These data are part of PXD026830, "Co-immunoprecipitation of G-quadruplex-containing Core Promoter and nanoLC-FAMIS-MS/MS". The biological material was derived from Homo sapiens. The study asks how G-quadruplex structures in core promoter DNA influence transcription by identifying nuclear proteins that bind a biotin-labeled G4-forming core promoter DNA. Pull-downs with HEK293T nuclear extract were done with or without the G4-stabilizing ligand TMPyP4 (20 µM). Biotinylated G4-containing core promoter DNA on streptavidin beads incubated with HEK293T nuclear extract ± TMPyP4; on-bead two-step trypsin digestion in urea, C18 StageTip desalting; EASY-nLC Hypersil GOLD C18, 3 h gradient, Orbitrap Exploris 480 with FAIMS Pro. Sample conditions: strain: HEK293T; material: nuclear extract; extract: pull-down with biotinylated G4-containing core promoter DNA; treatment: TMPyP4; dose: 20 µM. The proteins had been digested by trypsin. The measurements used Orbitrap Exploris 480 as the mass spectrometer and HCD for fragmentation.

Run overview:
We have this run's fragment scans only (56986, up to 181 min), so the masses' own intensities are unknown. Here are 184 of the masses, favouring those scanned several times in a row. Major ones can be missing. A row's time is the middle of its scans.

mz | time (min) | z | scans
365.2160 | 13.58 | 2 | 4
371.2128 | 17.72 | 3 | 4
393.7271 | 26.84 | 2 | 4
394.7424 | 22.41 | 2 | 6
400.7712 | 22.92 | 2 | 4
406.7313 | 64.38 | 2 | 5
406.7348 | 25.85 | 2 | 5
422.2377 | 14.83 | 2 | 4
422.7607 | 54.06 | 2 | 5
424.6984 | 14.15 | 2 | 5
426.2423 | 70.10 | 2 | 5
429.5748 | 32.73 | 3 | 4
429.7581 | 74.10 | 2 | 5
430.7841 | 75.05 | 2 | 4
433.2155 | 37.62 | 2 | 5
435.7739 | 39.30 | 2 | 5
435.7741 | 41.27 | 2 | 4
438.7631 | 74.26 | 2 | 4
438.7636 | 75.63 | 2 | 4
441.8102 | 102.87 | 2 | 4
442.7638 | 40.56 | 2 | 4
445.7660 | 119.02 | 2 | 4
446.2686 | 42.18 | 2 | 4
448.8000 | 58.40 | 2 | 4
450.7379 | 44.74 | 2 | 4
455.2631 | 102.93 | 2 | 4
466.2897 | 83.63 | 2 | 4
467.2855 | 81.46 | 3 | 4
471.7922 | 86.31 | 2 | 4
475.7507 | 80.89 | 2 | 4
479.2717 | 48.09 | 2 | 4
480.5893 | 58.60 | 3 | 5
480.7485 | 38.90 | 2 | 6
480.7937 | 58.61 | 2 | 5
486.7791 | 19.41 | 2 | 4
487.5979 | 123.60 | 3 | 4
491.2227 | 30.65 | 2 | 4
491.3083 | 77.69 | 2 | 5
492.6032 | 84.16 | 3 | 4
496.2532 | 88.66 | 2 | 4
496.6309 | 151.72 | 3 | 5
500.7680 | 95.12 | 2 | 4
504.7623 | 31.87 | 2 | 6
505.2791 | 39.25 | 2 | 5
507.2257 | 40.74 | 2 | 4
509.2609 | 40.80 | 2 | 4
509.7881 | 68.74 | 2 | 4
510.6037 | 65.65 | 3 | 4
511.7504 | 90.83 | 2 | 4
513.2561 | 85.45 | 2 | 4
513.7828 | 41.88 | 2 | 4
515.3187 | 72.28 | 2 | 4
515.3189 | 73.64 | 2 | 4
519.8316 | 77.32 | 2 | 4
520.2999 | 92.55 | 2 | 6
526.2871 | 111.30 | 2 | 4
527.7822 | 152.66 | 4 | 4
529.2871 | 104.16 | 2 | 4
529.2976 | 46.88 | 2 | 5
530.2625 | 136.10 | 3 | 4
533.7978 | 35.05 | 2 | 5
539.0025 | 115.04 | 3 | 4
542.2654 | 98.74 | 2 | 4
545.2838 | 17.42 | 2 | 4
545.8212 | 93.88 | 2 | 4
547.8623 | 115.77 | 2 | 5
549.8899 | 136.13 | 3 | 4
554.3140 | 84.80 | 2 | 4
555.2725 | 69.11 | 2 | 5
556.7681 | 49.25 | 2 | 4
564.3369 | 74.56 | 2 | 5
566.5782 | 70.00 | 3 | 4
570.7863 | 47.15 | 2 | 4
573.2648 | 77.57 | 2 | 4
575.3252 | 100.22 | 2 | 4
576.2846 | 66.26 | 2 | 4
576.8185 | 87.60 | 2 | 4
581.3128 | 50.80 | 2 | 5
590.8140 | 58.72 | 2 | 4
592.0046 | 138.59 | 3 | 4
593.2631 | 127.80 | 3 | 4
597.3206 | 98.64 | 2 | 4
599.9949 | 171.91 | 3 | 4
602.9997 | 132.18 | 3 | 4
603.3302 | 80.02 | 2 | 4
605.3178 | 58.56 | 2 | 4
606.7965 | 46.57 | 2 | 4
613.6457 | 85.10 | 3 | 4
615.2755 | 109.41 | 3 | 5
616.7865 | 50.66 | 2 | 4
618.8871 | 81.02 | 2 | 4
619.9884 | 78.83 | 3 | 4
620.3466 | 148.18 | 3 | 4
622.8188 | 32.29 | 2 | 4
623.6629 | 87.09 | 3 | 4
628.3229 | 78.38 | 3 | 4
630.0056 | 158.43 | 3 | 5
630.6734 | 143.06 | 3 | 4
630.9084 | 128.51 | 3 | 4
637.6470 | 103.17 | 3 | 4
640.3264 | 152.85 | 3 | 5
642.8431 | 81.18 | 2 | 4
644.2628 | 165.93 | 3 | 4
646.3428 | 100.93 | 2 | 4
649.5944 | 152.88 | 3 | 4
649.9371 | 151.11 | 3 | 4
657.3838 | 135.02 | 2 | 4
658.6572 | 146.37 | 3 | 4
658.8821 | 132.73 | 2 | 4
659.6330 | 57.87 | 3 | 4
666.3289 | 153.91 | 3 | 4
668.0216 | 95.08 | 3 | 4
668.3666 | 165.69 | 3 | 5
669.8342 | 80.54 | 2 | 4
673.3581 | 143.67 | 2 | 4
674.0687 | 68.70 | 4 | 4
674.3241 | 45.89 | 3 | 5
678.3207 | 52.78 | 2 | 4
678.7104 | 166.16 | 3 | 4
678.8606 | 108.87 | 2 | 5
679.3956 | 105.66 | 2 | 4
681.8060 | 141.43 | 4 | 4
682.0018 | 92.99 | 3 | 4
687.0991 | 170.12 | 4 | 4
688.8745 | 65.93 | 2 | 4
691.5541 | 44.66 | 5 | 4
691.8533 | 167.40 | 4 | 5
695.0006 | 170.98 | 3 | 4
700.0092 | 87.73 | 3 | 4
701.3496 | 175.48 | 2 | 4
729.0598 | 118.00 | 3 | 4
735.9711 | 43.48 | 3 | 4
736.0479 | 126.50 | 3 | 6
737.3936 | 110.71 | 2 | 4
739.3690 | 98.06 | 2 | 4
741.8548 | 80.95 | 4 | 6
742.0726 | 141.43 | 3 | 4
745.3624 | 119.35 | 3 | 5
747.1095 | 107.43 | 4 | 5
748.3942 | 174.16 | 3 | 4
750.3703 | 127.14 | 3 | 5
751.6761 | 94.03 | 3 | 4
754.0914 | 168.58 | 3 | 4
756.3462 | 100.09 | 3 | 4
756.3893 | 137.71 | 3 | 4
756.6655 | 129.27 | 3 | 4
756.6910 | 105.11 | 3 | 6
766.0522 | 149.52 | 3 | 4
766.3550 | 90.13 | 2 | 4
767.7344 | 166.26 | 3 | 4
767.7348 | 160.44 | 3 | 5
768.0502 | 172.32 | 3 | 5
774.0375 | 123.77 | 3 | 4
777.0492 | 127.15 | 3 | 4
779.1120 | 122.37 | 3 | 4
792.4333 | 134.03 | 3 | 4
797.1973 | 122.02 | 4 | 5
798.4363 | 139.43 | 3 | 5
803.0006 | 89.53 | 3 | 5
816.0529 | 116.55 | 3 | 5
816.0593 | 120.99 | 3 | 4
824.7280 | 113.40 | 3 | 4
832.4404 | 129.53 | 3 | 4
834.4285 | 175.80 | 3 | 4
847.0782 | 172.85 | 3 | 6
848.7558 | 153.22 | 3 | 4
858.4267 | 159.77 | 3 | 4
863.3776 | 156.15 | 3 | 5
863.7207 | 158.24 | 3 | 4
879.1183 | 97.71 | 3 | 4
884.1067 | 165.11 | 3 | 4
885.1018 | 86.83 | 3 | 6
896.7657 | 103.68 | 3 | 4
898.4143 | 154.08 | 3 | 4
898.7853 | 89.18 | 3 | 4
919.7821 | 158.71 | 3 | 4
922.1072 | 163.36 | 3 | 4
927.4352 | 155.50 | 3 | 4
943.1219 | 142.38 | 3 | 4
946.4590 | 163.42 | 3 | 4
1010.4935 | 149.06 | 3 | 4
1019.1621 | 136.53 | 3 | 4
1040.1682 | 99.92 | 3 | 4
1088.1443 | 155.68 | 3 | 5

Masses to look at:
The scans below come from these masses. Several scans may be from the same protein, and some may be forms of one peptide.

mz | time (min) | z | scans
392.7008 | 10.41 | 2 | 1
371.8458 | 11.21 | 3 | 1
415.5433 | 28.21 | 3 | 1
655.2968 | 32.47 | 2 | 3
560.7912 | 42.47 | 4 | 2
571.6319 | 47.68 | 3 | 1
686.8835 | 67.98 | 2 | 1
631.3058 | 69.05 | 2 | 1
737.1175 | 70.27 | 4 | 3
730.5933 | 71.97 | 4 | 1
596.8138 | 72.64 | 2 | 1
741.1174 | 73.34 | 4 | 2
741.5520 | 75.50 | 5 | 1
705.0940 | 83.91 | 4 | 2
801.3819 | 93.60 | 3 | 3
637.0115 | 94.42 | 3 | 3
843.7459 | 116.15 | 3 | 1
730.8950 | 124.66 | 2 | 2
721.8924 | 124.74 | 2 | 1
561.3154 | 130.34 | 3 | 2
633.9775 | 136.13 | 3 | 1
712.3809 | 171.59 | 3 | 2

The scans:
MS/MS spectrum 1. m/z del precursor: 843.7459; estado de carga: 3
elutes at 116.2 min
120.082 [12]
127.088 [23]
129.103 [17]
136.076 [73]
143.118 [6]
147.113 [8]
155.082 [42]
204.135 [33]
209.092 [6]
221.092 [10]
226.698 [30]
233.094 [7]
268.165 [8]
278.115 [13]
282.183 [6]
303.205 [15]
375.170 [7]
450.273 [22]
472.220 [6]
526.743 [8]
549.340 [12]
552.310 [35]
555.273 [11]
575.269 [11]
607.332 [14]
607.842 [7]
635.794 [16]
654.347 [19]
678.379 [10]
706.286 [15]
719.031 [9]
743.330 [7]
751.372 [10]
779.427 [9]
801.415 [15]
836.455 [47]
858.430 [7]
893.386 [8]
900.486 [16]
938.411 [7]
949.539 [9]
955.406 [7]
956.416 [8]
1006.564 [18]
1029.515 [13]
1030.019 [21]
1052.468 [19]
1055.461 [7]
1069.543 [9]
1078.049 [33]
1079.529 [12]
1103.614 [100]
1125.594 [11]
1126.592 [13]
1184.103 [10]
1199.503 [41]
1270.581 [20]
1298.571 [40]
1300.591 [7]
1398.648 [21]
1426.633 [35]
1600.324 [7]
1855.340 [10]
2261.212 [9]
Proposed sequence: YGGPPPDSVYSGVQPGIGTEVFVGK + a sodium ion in place of a proton (+21.982 Da) (site open) - high
Peaks accounted for: 1103.614 [y11], 136.076 [imm. Y], 836.455 [y8], 155.082 [int(GP)], 1199.503 [b12], 1298.571 [b13], 1426.633 [b14], 552.310 [y11++], 1078.049 [y21++], 204.135 [y2], 127.088 [int(GP-CO)], 450.273 [y4], 1030.019 [y20++ isotope], 1270.581 [a13], 1006.564 [y10], 129.103 [y1-H2O], 303.205 [y3], 706.286 [b7], 607.332 [y12-H2O++], 278.115 [b3], 1029.515 [y20++], 120.082 [imm. F], 549.340 [y5], 678.379 [y6], 221.092 [b2], 949.539 [y9], 779.427 [y7], 147.113 [y1], 268.165 [int(PGI)], 375.170 [b4], 472.220 [b5]

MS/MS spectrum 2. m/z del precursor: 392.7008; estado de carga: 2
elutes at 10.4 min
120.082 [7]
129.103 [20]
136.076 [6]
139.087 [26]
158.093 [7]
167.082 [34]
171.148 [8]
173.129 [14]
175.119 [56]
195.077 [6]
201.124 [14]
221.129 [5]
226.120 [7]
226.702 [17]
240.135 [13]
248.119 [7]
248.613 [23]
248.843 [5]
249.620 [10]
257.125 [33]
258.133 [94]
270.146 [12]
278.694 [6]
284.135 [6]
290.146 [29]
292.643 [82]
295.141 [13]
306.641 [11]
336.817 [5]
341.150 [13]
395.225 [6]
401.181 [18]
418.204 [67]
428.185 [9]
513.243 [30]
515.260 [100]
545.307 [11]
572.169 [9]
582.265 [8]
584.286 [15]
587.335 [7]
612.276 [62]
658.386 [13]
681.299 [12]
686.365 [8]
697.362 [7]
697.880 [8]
Proposed sequence: SLS[Dehydrated]PQDR - high
Peaks accounted for: 515.260 [y4], 258.133 [y4++], 292.643 [y5++], 418.204 [y3], 175.119 [y1], 167.082 [int(S[Dehydrated]P)], 290.146 [y2], 139.087 [int(S[Dehydrated]P-CO)], 401.181 [y3-NH3], 584.286 [y5], 201.124 [b2], 173.129 [a2], 295.141 [int(S[Dehydrated]PQ)], 270.146 [b3], 249.620 [y4-NH3++], 226.120 [int(PQ)], 697.362 [y6], 158.093 [y1-NH3], 284.135 [y5-NH3++]

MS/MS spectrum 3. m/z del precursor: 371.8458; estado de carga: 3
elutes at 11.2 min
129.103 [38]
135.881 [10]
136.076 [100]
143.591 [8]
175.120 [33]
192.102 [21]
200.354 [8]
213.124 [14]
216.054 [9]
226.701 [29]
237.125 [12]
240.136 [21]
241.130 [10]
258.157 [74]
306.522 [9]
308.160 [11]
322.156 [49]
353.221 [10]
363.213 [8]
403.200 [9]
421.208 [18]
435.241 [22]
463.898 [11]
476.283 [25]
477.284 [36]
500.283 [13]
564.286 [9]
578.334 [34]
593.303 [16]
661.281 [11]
Proposed sequence: KEYEEIM[Oxidation]R - very high
Peaks accounted for: 136.076 [imm. Y], 258.157 [y2-CH4SO], 322.156 [y2], 175.120 [y1], 435.241 [y3], 240.136 [b2-H2O], 421.208 [b3], 500.283 [y4-CH4SO], 661.281 [b5-H2O], 403.200 [b3-H2O], 564.286 [y4]

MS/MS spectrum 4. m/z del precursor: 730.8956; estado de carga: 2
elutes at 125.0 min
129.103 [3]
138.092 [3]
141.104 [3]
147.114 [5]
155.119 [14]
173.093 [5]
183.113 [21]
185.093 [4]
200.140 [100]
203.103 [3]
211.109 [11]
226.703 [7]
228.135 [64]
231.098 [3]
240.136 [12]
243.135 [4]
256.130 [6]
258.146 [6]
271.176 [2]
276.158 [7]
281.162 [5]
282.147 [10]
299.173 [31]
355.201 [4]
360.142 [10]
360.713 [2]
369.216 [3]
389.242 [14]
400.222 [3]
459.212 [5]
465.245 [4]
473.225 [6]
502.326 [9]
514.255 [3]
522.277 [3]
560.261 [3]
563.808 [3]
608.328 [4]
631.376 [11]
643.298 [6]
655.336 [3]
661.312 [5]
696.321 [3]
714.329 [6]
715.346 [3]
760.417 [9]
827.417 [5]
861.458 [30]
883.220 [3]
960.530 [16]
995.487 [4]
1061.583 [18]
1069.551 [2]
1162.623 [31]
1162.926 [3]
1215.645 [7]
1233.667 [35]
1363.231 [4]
Proposed sequence: NLATTVTEEILEK - very high
Peaks accounted for: 200.140 [a2], 228.135 [b2], 1233.667 [y11], 299.173 [b3], 1162.623 [y10], 861.458 [y7], 1061.583 [y9], 960.530 [y8], 389.242 [y3], 631.376 [y5], 211.109 [b2-NH3], 282.147 [b3-NH3], 360.142 [int(TEE)], 502.326 [y4], 760.417 [y6], 276.158 [y2], 1215.645 [y11-H2O], 473.225 [int(TEEI)], 258.146 [y2-H2O], 147.114 [y1], 459.212 [int(VTEE)], 281.162 [b3-H2O], 173.093 [int(AT)], 185.093 [int(TT-H2O)], 608.328 [y11-H2O++], 243.135 [int(EI)], 129.103 [y1-H2O], 231.098 [int(TE)], 400.222 [b4], 203.103 [int(TT)], 271.176 [a3]

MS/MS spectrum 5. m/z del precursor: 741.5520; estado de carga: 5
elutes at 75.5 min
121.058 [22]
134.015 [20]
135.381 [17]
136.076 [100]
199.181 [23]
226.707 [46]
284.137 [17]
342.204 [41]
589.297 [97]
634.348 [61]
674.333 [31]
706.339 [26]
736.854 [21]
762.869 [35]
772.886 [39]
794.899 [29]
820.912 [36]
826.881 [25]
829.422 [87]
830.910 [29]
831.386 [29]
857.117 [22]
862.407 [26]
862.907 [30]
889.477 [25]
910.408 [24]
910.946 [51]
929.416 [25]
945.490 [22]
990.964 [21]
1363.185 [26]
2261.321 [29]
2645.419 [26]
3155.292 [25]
Proposed sequence: FDGRPTKPPPNSYSLYC[Carbamidomethyl]AELM[Oxidation]ANM[Oxidation]KDVPSTER - low
Peaks accounted for: 136.076 [imm. Y], 589.297 [y5], 829.422 [b15++], 910.946 [b16++], 772.886 [b14++], 820.912 [b15-NH3++], 674.333 [b6], 862.907 [y15++ isotope], 862.407 [y15++], 826.881 [y14++], 990.964 [b17++]

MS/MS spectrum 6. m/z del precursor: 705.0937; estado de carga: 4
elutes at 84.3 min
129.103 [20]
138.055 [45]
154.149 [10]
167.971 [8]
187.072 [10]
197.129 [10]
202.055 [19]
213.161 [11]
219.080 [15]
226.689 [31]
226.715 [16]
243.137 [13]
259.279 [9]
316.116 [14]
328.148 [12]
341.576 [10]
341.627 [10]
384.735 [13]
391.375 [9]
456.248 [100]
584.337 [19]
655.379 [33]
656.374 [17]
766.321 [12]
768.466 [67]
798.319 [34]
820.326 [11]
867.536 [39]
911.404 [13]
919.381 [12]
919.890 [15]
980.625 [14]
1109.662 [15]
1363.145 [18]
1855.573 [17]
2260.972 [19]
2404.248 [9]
Proposed sequence: AM[Oxidation]DEM[Oxidation]NGKEIEGEEIEIVLAKPPDK - high
Peaks accounted for: 456.248 [y4], 768.466 [y7], 867.536 [y8], 798.319 [b14++], 655.379 [y6], 129.103 [y1-H2O], 584.337 [y5], 919.890 [b16++ isotope], 219.080 [b2], 1109.662 [y10], 980.625 [y9], 316.116 [int(EGE)], 243.137 [int(EI)], 384.735 [y7++], 919.381 [b16++], 213.161 [int(IV)], 187.072 [int(EG)]

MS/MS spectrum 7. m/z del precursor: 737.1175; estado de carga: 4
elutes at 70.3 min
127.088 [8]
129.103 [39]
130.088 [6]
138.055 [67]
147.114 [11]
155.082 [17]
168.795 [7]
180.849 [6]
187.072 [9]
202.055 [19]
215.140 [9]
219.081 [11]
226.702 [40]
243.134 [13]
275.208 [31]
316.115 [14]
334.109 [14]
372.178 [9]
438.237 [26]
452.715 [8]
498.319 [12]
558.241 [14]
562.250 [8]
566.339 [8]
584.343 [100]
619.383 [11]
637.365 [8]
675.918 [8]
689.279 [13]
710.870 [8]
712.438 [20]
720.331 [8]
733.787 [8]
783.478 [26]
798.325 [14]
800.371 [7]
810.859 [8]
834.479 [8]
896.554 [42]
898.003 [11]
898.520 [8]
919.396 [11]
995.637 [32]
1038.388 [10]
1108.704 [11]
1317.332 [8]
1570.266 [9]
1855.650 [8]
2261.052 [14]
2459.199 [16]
Against scan 6, the neutral mass is about 128.10 Da heavier. The peaks in common include scan 6's b2, b14++ and b16++. Moved by the same mass: that scan's y4 to 584.343 (y5 here), y5 to 712.438 (y6 here), y6 to 783.478 (y7 here), y7 to 896.554 (y8 here), y8 to 995.637 (y9 here).
Proposed sequence: AM[Oxidation]DEM[Oxidation]NGKEIEGEEIEIVLAKPPDKK - very high
Peaks accounted for: 584.343 [y5], 896.554 [y8], 129.103 [y1-H2O], 995.637 [y9], 275.208 [y2], 783.478 [y7], 438.237 [int(KPPD)], 712.438 [y6], 155.082 [b2-CH4SO], 2459.199 [b22], 316.115 [int(EGE)], 798.325 [b14++], 334.109 [b3], 243.134 [int(EI)], 498.319 [y9++], 147.114 [y1], 898.003 [y16++], 619.383 [y11++], 919.396 [b16++], 219.081 [b2], 1108.704 [y10], 1038.388 [b9], 215.140 [int(EI-CO)], 187.072 [int(EG)], 372.178 [int(EIE)], 675.918 [y12++], 566.339 [y5-H2O], 733.787 [b13++], 130.088 [y1-NH3]

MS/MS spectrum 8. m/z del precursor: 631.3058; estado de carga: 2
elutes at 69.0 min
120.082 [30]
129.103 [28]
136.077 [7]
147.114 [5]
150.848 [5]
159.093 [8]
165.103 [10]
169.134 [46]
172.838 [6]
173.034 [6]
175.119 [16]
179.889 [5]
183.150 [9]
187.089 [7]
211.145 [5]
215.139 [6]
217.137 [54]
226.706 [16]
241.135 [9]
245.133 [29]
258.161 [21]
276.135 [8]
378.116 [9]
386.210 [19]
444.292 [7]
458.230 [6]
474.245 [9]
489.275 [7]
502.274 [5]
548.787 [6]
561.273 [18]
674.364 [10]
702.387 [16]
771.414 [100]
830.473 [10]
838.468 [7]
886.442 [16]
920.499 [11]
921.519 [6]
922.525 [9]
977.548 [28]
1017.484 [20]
Proposed sequence: LMMDPLSGQNR - very high
Peaks accounted for: 771.414 [y7], 217.137 [a2], 245.133 [b2], 1017.484 [y9], 386.210 [y7++], 561.273 [y5], 886.442 [y8], 175.119 [y1], 674.364 [y6], 183.150 [int(PL-CO)], 474.245 [y4], 378.116 [int(MMD)], 211.145 [int(PL)]

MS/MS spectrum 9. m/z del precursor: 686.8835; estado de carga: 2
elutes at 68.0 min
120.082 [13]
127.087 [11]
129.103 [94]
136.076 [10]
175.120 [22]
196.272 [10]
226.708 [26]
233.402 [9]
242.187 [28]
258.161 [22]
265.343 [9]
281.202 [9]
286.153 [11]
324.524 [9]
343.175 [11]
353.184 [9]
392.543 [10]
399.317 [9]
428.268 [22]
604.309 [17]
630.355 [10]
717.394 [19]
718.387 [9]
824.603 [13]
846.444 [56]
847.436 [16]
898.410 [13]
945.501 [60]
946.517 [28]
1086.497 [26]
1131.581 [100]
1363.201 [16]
Proposed sequence: LKWVEISNEVR - very high
Peaks accounted for: 1131.581 [y9], 945.501 [y8], 846.444 [y7], 242.187 [b2], 428.268 [b3], 175.120 [y1], 717.394 [y6], 604.309 [y5]

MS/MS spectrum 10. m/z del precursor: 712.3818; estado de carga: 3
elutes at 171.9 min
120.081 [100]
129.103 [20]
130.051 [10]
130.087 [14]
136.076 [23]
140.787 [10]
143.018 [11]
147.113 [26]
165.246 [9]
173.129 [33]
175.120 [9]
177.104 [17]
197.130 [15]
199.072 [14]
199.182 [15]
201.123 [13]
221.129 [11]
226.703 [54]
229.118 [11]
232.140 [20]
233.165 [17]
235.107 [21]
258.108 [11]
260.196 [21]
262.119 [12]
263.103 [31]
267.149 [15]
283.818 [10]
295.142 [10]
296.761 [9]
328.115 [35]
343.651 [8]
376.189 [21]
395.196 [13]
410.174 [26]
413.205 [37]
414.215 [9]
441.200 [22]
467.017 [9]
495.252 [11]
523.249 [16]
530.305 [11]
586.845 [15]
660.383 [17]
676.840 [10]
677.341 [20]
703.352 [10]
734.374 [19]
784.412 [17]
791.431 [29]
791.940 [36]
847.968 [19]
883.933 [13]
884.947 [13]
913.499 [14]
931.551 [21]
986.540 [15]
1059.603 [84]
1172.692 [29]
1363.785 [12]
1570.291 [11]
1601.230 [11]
Proposed sequence: ES[Dehydrated]EIIDFFLGASLKDEVLK - low; ESE[Dehydrated]IIDFFLGASLKDEVLK - very low; E[Dehydrated]SEIIDFFLGASLKDEVLK - very low
Peaks accounted for, assuming the first: 120.081 [imm. F], 1059.603 [y10], 413.205 [a4], 328.115 [b3], 1172.692 [y11], 791.431 [y14++], 410.174 [int(DFF)], 147.113 [y1], 441.200 [b4], 931.551 [y8], 260.196 [y2], 376.189 [int(IDF)], 129.103 [y1-H2O], 847.968 [y15++], 660.383 [y12++], 586.845 [y11++], 130.087 [y1-NH3], 199.072 [b2], 530.305 [y10++]

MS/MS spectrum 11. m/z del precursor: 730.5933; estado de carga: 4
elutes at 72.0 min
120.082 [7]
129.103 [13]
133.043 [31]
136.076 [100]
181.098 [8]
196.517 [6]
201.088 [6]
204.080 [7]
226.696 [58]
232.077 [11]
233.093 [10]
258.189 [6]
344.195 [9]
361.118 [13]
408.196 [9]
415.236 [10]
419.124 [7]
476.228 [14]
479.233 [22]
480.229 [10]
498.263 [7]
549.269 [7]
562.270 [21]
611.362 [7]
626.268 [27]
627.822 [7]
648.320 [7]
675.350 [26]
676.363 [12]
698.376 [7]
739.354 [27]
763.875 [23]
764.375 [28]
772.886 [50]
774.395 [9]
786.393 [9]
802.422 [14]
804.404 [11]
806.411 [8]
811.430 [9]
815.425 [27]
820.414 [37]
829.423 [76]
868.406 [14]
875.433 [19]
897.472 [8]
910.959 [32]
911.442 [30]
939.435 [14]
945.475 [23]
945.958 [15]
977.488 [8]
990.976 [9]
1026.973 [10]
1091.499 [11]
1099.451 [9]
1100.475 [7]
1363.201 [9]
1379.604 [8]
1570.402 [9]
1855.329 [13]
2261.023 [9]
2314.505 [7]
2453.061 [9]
Proposed sequence: FDGRPTKPPPNSYSLYC[Carbamidomethyl]AELM[Oxidation]ANM[Oxidation]K - high
Peaks accounted for: 136.076 [imm. Y], 829.423 [b15++], 772.886 [b14++], 820.414 [b15-H2O++], 910.959 [b16++], 133.043 [imm. C(cam)], 764.375 [b14-NH3++], 739.354 [y6], 626.268 [y5], 675.350 [y6-CH4SO], 763.875 [b14-H2O++], 479.233 [y4], 562.270 [y5-CH4SO], 875.433 [y8-CH4SO], 939.435 [y8], 802.422 [b7], 868.406 [y7], 476.228 [b4], 361.118 [int(C[Carbamidomethyl]AE)], 129.103 [y1-H2O], 232.077 [int(C[Carbamidomethyl]A)], 804.404 [y7-CH4SO], 415.236 [y4-CH4SO], 344.195 [y3-CH4SO], 990.976 [b17++], 408.196 [y3], 204.080 [int(C[Carbamidomethyl]A-CO)], 120.082 [imm. F], 201.088 [int(AE)]

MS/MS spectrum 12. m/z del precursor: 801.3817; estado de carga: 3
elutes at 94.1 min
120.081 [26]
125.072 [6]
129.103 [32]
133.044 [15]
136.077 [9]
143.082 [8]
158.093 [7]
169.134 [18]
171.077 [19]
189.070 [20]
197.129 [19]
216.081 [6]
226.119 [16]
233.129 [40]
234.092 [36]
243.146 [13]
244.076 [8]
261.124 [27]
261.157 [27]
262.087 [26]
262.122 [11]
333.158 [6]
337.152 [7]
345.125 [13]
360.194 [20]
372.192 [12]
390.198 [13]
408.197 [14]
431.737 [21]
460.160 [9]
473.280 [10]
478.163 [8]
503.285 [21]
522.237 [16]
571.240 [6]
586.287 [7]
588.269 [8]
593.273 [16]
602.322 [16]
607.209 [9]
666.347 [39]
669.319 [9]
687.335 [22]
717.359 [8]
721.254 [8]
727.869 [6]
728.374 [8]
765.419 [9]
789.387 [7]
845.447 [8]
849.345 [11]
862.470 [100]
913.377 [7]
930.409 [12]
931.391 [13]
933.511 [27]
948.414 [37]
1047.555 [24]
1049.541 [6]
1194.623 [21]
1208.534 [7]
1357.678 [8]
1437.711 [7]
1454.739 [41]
Proposed sequence: C[Carbamidomethyl]TTDENKVPYFNAPVYLENK - very high
Peaks accounted for: 862.470 [y7], 1454.739 [y12], 233.129 [int(PY-CO)], 666.347 [y5], 948.414 [b8], 234.092 [a2], 129.103 [y1-H2O], 261.157 [y2], 261.124 [int(PY)], 933.511 [y8], 262.087 [b2], 120.081 [imm. F], 1047.555 [y9], 1194.623 [y10], 431.737 [y7++], 503.285 [y4], 360.194 [int(VPY)], 197.129 [int(VP)], 169.134 [int(VP-CO)], 602.322 [int(PVYLE)], 593.273 [int(PYFNA)], 522.237 [int(PYFN)], 133.044 [a1], 408.197 [int(PYF)], 243.146 [y2-H2O], 931.391 [b8-NH3], 390.198 [y3], 345.125 [b3-H2O], 372.192 [y3-H2O], 930.409 [b8-H2O], 849.345 [b7], 262.122 [int(FN)], 473.280 [int(PVYL)], 607.209 [b5], 765.419 [y6], 136.077 [imm. Y], 728.374 [y12++ isotope], 244.076 [b2-H2O], 478.163 [b4], 721.254 [b6], 845.447 [y7-NH3], 1357.678 [y11], 1437.711 [y12-NH3], 1208.534 [b10], 727.869 [y12++], 333.158 [int(FNA)]

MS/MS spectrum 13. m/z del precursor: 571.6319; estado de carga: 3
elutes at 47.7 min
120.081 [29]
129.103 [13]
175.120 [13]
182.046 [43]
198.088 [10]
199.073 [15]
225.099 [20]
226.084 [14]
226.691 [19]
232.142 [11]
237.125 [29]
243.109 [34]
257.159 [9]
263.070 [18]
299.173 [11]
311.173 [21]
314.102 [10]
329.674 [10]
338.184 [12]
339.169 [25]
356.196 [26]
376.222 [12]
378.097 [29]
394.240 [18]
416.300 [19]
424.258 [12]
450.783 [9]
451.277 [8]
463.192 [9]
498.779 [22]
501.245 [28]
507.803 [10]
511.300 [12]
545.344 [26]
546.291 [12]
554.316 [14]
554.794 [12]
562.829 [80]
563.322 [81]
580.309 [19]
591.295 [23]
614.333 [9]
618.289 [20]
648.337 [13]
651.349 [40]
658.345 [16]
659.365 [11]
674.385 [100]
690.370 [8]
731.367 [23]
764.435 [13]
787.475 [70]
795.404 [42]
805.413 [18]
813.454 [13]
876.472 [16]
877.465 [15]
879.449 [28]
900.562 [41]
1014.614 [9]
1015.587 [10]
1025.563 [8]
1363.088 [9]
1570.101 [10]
Proposed sequence: RPVSAM[Oxidation]FIFSEEKR - high
Peaks accounted for: 795.404 [y6], 120.081 [imm. F], 805.413 [b7], 658.345 [b6], 175.120 [y1], 648.337 [y5], 511.300 [b5], 329.674 [b6++]
Likely interfering peptide: DM[Oxidation]DIAGFTQK (2+), giving 263.070 [b2], 376.222 [y3], 378.097 [b3], 651.349 [y6], 764.435 [y7]

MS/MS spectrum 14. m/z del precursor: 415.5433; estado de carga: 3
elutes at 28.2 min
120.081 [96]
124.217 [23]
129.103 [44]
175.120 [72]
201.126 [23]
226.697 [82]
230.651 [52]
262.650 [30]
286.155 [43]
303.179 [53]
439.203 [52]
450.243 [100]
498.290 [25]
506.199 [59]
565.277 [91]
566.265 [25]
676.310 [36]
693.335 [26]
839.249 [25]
Proposed sequence: M[Oxidation]KYIQDFQR - very high
Peaks accounted for: 120.081 [imm. F], 565.277 [y4], 175.120 [y1], 303.179 [y2], 439.203 [b3], 286.155 [y2-NH3], 676.310 [y5-NH3], 693.335 [y5]

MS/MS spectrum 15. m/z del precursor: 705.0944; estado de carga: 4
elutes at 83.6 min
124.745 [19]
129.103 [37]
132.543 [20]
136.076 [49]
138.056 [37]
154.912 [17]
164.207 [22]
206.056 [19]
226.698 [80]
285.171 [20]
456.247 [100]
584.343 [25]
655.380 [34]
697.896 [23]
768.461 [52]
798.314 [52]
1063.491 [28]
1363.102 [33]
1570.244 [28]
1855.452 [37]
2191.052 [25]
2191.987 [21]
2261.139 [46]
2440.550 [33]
The same precursor as scan 6. The peaks in common include scan 6's b14++, y4, y5, y6 and y7.
Proposed sequence: AM[Oxidation]DEM[Oxidation]NGKEIEGEEIEIVLAKPPDK - low
Peaks accounted for: 456.247 [y4], 798.314 [b14++], 768.461 [y7], 129.103 [y1-H2O], 655.380 [y6], 584.343 [y5]

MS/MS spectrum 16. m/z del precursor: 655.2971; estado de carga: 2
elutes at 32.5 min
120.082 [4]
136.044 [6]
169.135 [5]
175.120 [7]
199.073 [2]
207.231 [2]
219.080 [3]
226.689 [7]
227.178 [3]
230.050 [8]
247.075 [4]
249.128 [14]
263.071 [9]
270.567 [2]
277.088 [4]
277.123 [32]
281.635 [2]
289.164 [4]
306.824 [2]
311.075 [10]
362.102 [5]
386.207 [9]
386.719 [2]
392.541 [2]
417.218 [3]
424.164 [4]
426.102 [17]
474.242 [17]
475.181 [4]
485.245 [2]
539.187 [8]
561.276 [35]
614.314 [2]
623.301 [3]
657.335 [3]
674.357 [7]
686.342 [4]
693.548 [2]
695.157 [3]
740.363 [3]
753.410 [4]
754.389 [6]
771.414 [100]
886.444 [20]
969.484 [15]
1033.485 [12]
Relative to scan 8, this peptide measures about 47.98 Da heavier. Shared peaks include that scan's y1, y4, y5, y6, y7, y7++ and y8.
Proposed sequence: LM[Dioxidation]M[Oxidation]DPLSGQNR - high
Peaks accounted for: 771.414 [y7], 561.276 [y5], 277.123 [b2], 886.444 [y8], 474.242 [y4], 426.102 [int(M[Dioxidation]M[Oxidation]D)], 969.484 [y9-CH4SO], 249.128 [a2], 1033.485 [y9], 311.075 [int(M[Dioxidation]M[Oxidation])], 386.207 [y7++], 263.071 [int(M[Oxidation]D)], 539.187 [b4], 175.120 [y1], 674.357 [y6], 754.389 [y7-NH3], 424.164 [b3], 289.164 [y2], 753.410 [y7-H2O], 417.218 [y3], 623.301 [parent-CH4SO++], 657.335 [y6-NH3]

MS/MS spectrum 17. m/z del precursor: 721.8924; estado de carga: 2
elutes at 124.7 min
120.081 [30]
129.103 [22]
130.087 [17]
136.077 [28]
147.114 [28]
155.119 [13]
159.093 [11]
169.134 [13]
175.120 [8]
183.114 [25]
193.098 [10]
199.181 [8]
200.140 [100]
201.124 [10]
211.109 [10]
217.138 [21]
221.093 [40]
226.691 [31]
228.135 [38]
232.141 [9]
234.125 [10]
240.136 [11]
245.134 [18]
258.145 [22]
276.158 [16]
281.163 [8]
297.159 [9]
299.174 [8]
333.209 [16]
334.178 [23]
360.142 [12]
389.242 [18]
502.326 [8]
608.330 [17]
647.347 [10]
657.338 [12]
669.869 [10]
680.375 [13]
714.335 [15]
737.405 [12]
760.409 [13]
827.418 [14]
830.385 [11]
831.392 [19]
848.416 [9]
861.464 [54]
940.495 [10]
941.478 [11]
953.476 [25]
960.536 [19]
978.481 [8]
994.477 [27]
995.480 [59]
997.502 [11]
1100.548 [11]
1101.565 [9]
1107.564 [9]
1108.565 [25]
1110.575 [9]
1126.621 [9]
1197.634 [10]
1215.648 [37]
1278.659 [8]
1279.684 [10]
Proposed sequence: NLATT[Dehydrated]VTEEILEK - low; NLAT[Dehydrated]TVTEEILEK - low
Peaks accounted for, assuming the first: 200.140 [a2], 861.464 [y7], 228.135 [b2], 1215.648 [y11], 147.114 [y1], 258.145 [y2-H2O], 129.103 [y1-H2O], 960.536 [y8], 389.242 [y3], 130.087 [y1-NH3], 608.330 [y11++], 276.158 [y2], 760.409 [y6], 360.142 [int(TEE)], 211.109 [b2-NH3], 1197.634 [y11-H2O], 1126.621 [y10-H2O], 299.174 [b3], 502.326 [y4], 281.163 [b3-H2O], 1278.659 [b12-H2O]

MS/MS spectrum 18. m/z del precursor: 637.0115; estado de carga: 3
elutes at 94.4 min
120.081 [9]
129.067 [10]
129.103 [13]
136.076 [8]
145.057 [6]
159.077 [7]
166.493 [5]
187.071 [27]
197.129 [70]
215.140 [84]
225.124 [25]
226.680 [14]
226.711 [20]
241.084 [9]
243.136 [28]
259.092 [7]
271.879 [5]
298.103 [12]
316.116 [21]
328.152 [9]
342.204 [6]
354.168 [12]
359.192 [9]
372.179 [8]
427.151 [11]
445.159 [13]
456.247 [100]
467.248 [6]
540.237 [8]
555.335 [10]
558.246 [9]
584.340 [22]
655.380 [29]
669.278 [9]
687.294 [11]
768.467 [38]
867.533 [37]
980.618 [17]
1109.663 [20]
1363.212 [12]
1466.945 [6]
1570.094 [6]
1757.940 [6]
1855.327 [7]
Relative to scan 6, this peptide measures about 908.33 Da lighter. Recurring here: scan 6's y4, y5, y6, y7, y8, y9 and y10.
Proposed sequence: EIEGEEIEIVLAKPPDK - very high
Peaks accounted for: 456.247 [y4], 215.140 [a2], 768.467 [y7], 867.533 [y8], 655.380 [y6], 243.136 [b2], 187.071 [int(EG)], 225.124 [b2-H2O], 584.340 [y5], 316.116 [int(EGE)], 1109.663 [y10], 980.618 [y9], 129.103 [y1-H2O], 445.159 [int(EGEE)], 354.168 [b3-H2O], 298.103 [int(EGE-H2O)], 687.294 [b6], 555.335 [y10++], 558.246 [b5], 669.278 [b6-H2O], 359.192 [y3], 241.084 [int(EE-H2O)], 372.179 [b3], 540.237 [b5-H2O], 159.077 [int(EG-CO)], 259.092 [int(EE)], 342.204 [int(EIV)]

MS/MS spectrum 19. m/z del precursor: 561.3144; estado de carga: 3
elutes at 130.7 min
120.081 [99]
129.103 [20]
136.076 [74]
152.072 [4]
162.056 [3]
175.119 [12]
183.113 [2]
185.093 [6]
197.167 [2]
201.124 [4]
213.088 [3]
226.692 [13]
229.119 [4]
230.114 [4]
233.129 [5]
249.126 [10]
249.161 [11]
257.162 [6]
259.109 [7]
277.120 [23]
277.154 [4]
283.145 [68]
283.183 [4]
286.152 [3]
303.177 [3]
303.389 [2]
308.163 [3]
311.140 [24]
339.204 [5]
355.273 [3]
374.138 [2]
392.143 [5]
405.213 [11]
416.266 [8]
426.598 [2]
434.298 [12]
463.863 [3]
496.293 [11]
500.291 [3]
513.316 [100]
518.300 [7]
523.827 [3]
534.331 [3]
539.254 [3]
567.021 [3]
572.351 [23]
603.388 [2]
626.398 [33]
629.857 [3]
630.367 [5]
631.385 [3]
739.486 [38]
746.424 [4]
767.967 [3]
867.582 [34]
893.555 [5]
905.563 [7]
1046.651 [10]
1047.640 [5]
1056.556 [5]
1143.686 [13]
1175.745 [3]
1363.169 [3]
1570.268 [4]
Proposed sequence: no peptide assigned

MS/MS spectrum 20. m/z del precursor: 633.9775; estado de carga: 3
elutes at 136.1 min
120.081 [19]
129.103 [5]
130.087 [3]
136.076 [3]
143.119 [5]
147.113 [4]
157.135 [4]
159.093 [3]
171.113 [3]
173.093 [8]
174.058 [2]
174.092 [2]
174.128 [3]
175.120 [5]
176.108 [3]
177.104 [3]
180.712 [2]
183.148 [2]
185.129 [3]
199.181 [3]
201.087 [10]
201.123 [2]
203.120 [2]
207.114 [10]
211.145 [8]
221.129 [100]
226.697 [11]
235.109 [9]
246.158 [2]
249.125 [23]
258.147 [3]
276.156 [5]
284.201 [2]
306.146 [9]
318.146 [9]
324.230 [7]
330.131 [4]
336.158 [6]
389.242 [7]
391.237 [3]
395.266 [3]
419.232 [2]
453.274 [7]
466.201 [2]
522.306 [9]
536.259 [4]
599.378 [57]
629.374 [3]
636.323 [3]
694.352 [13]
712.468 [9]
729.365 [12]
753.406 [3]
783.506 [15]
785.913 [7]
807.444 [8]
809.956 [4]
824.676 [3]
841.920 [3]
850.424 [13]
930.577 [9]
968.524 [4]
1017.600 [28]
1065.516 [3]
Proposed sequence: none found

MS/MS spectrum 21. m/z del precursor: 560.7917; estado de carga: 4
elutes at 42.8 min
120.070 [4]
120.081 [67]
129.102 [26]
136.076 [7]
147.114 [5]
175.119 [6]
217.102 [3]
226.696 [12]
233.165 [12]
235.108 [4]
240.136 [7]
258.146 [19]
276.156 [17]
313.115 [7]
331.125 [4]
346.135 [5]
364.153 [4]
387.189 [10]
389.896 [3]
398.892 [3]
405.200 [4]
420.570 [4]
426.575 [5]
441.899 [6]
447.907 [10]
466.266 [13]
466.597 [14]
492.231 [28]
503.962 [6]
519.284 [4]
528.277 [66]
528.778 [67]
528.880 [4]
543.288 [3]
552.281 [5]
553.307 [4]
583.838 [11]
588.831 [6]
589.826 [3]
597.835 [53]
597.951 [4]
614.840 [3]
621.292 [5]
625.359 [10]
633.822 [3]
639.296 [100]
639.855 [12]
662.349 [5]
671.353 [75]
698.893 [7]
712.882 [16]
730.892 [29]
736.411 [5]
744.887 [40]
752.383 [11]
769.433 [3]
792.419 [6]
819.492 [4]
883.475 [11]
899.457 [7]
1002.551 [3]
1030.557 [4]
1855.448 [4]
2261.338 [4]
Proposed sequence: GGSEKPKRPVSAM[Oxidation]FIFSEEK - high
Peaks accounted for: 639.296 [y5], 671.353 [b13++], 120.081 [imm. F], 597.835 [b12++], 744.887 [b14++], 492.231 [y4], 129.102 [y1-H2O], 258.146 [y2-H2O], 276.156 [y2], 752.383 [y6], 387.189 [y3-H2O], 447.907 [b13+++], 313.115 [b4-H2O], 899.457 [y7], 792.419 [b15-H2O++], 588.831 [b12-H2O++], 147.114 [y1], 621.292 [y5-H2O], 662.349 [b13-H2O++], 364.153 [int(FSE)], 405.200 [y3], 235.108 [int(FS)], 553.307 [b11-H2O++], 331.125 [b4], 398.892 [b12+++]

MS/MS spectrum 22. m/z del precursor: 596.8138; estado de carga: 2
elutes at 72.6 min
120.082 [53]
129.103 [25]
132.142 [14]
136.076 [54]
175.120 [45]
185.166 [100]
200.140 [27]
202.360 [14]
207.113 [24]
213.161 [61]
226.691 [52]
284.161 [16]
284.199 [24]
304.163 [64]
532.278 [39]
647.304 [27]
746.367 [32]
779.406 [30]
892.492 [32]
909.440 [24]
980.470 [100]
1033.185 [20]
Proposed sequence: LVAYVDLDER - very high
Peaks accounted for: 980.470 [y8], 185.166 [a2], 304.163 [y2], 213.161 [b2], 136.076 [imm. Y], 175.120 [y1], 532.278 [y4], 746.367 [y6], 647.304 [y5], 284.199 [b3], 909.440 [y7]

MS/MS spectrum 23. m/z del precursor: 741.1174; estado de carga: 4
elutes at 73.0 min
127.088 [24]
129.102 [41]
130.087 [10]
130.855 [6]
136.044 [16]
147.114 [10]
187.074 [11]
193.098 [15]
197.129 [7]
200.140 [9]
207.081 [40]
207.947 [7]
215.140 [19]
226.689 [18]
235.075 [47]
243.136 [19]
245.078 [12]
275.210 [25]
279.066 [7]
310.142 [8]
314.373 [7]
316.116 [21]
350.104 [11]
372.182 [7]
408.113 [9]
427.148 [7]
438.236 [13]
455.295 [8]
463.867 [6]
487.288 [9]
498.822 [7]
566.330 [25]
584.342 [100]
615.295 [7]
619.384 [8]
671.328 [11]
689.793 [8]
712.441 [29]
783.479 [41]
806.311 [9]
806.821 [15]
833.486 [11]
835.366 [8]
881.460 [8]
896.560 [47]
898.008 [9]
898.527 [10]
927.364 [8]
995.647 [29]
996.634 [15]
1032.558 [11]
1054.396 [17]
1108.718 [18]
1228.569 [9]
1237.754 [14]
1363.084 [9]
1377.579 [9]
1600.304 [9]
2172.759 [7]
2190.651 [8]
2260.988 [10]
Against scan 7, the neutral mass is about 16.00 Da heavier. Recurring here: that scan's y5, y6, y7, y8, y9, y10, y11++ and y16++. Shifted by that mass, divided by the ion's charge: scan 7's b2 to 235.075, b3 to 350.104, b9 to 1054.396, b14++ to 806.311.
Proposed sequence: AM[Dioxidation]DEM[Oxidation]NGKEIEGEEIEIVLAKPPDKK - high
Peaks accounted for: 584.342 [y5], 235.075 [b2], 896.560 [y8], 129.102 [y1-H2O], 783.479 [y7], 207.081 [a2], 712.441 [y6], 995.647 [y9], 275.210 [y2], 566.330 [y5-H2O], 316.116 [int(EGE)], 243.136 [int(EI)], 215.140 [int(EI-CO)], 1108.718 [y10], 1054.396 [b9], 1237.754 [y11], 438.236 [int(KPPD)], 245.078 [int(DE)], 350.104 [b3], 187.074 [int(EG)], 833.486 [y15++], 130.087 [y1-NH3], 147.114 [y1], 898.008 [y16++], 408.113 [int(M[Dioxidation]DE)], 806.311 [b14++], 487.288 [y4], 200.140 [int(AK)], 310.142 [int(PPD)], 619.384 [y11++], 927.364 [b16++], 279.066 [int(M[Dioxidation]D)], 372.182 [int(EIE)]

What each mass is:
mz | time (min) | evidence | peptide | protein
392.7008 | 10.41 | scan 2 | SLS[Dehydrated]PQDR | UBTF
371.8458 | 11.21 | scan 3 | KEYEEIM[Oxidation]R | UBTF
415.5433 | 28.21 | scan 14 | M[Oxidation]KYIQDFQR | UBTF
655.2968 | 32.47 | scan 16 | LM[Dioxidation]M[Oxidation]DPLSGQNR | HNRNPR
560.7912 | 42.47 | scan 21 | GGSEKPKRPVSAM[Oxidation]FIFSEEK | UBTF
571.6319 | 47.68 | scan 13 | RPVSAM[Oxidation]FIFSEEKR | UBTF
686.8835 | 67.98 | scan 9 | LKWVEISNEVR | UBTF
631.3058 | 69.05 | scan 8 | LMMDPLSGQNR | HNRNPR
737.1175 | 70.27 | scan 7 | AM[Oxidation]DEM[Oxidation]NGKEIEGEEIEIVLAKPPDKK | HNRNPR
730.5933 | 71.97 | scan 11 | FDGRPTKPPPNSYSLYC[Carbamidomethyl]AELM[Oxidation]ANM[Oxidation]K | UBTF
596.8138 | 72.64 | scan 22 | LVAYVDLDER | HNRNPR
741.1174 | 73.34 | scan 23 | AM[Dioxidation]DEM[Oxidation]NGKEIEGEEIEIVLAKPPDKK | HNRNPR
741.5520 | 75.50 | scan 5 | FDGRPTKPPPNSYSLYC[Carbamidomethyl]AELM[Oxidation]ANM[Oxidation]KDVPSTER (uncertain) | UBTF, if the peptide is right
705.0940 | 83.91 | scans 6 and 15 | AM[Oxidation]DEM[Oxidation]NGKEIEGEEIEIVLAKPPDK | HNRNPR
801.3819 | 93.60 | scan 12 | C[Carbamidomethyl]TTDENKVPYFNAPVYLENK | GAR1
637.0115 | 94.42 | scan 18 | EIEGEEIEIVLAKPPDK | HNRNPR
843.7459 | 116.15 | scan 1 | YGGPPPDSVYSGVQPGIGTEVFVGK and a sodium ion in place of a proton (+21.982 Da), position not fixed by the fragments | HNRNPR
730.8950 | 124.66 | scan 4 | NLATTVTEEILEK | HNRNPR
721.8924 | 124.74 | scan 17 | NLATT[Dehydrated]VTEEILEK (site uncertain) | HNRNPR
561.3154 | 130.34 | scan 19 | unknown | -
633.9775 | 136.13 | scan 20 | unknown | -
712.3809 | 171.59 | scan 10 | ES[Dehydrated]EIIDFFLGASLKDEVLK (site uncertain) | RPS2

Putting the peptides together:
- Scans 1, 4, 6, 7, 8, 16, 17, 18, 22 and 23: 7 peptides of Heterogeneous nuclear ribonucleoprotein R (HNRNPR, O43390). These scans cover residues 54-63, 147-171, 196-206, 347-359 and 390-415 of its 633 residues. Scan 15 may belong here too.
- Scans 2, 3, 9, 11, 13, 14 and 21: 7 peptides of Nucleolar transcription factor 1 (UBTF, P17480). These scans cover residues 70-80, 159-167, 254-261, 293-317, 402-422 and 636-642 of its 764 residues. Scan 5 may belong here too.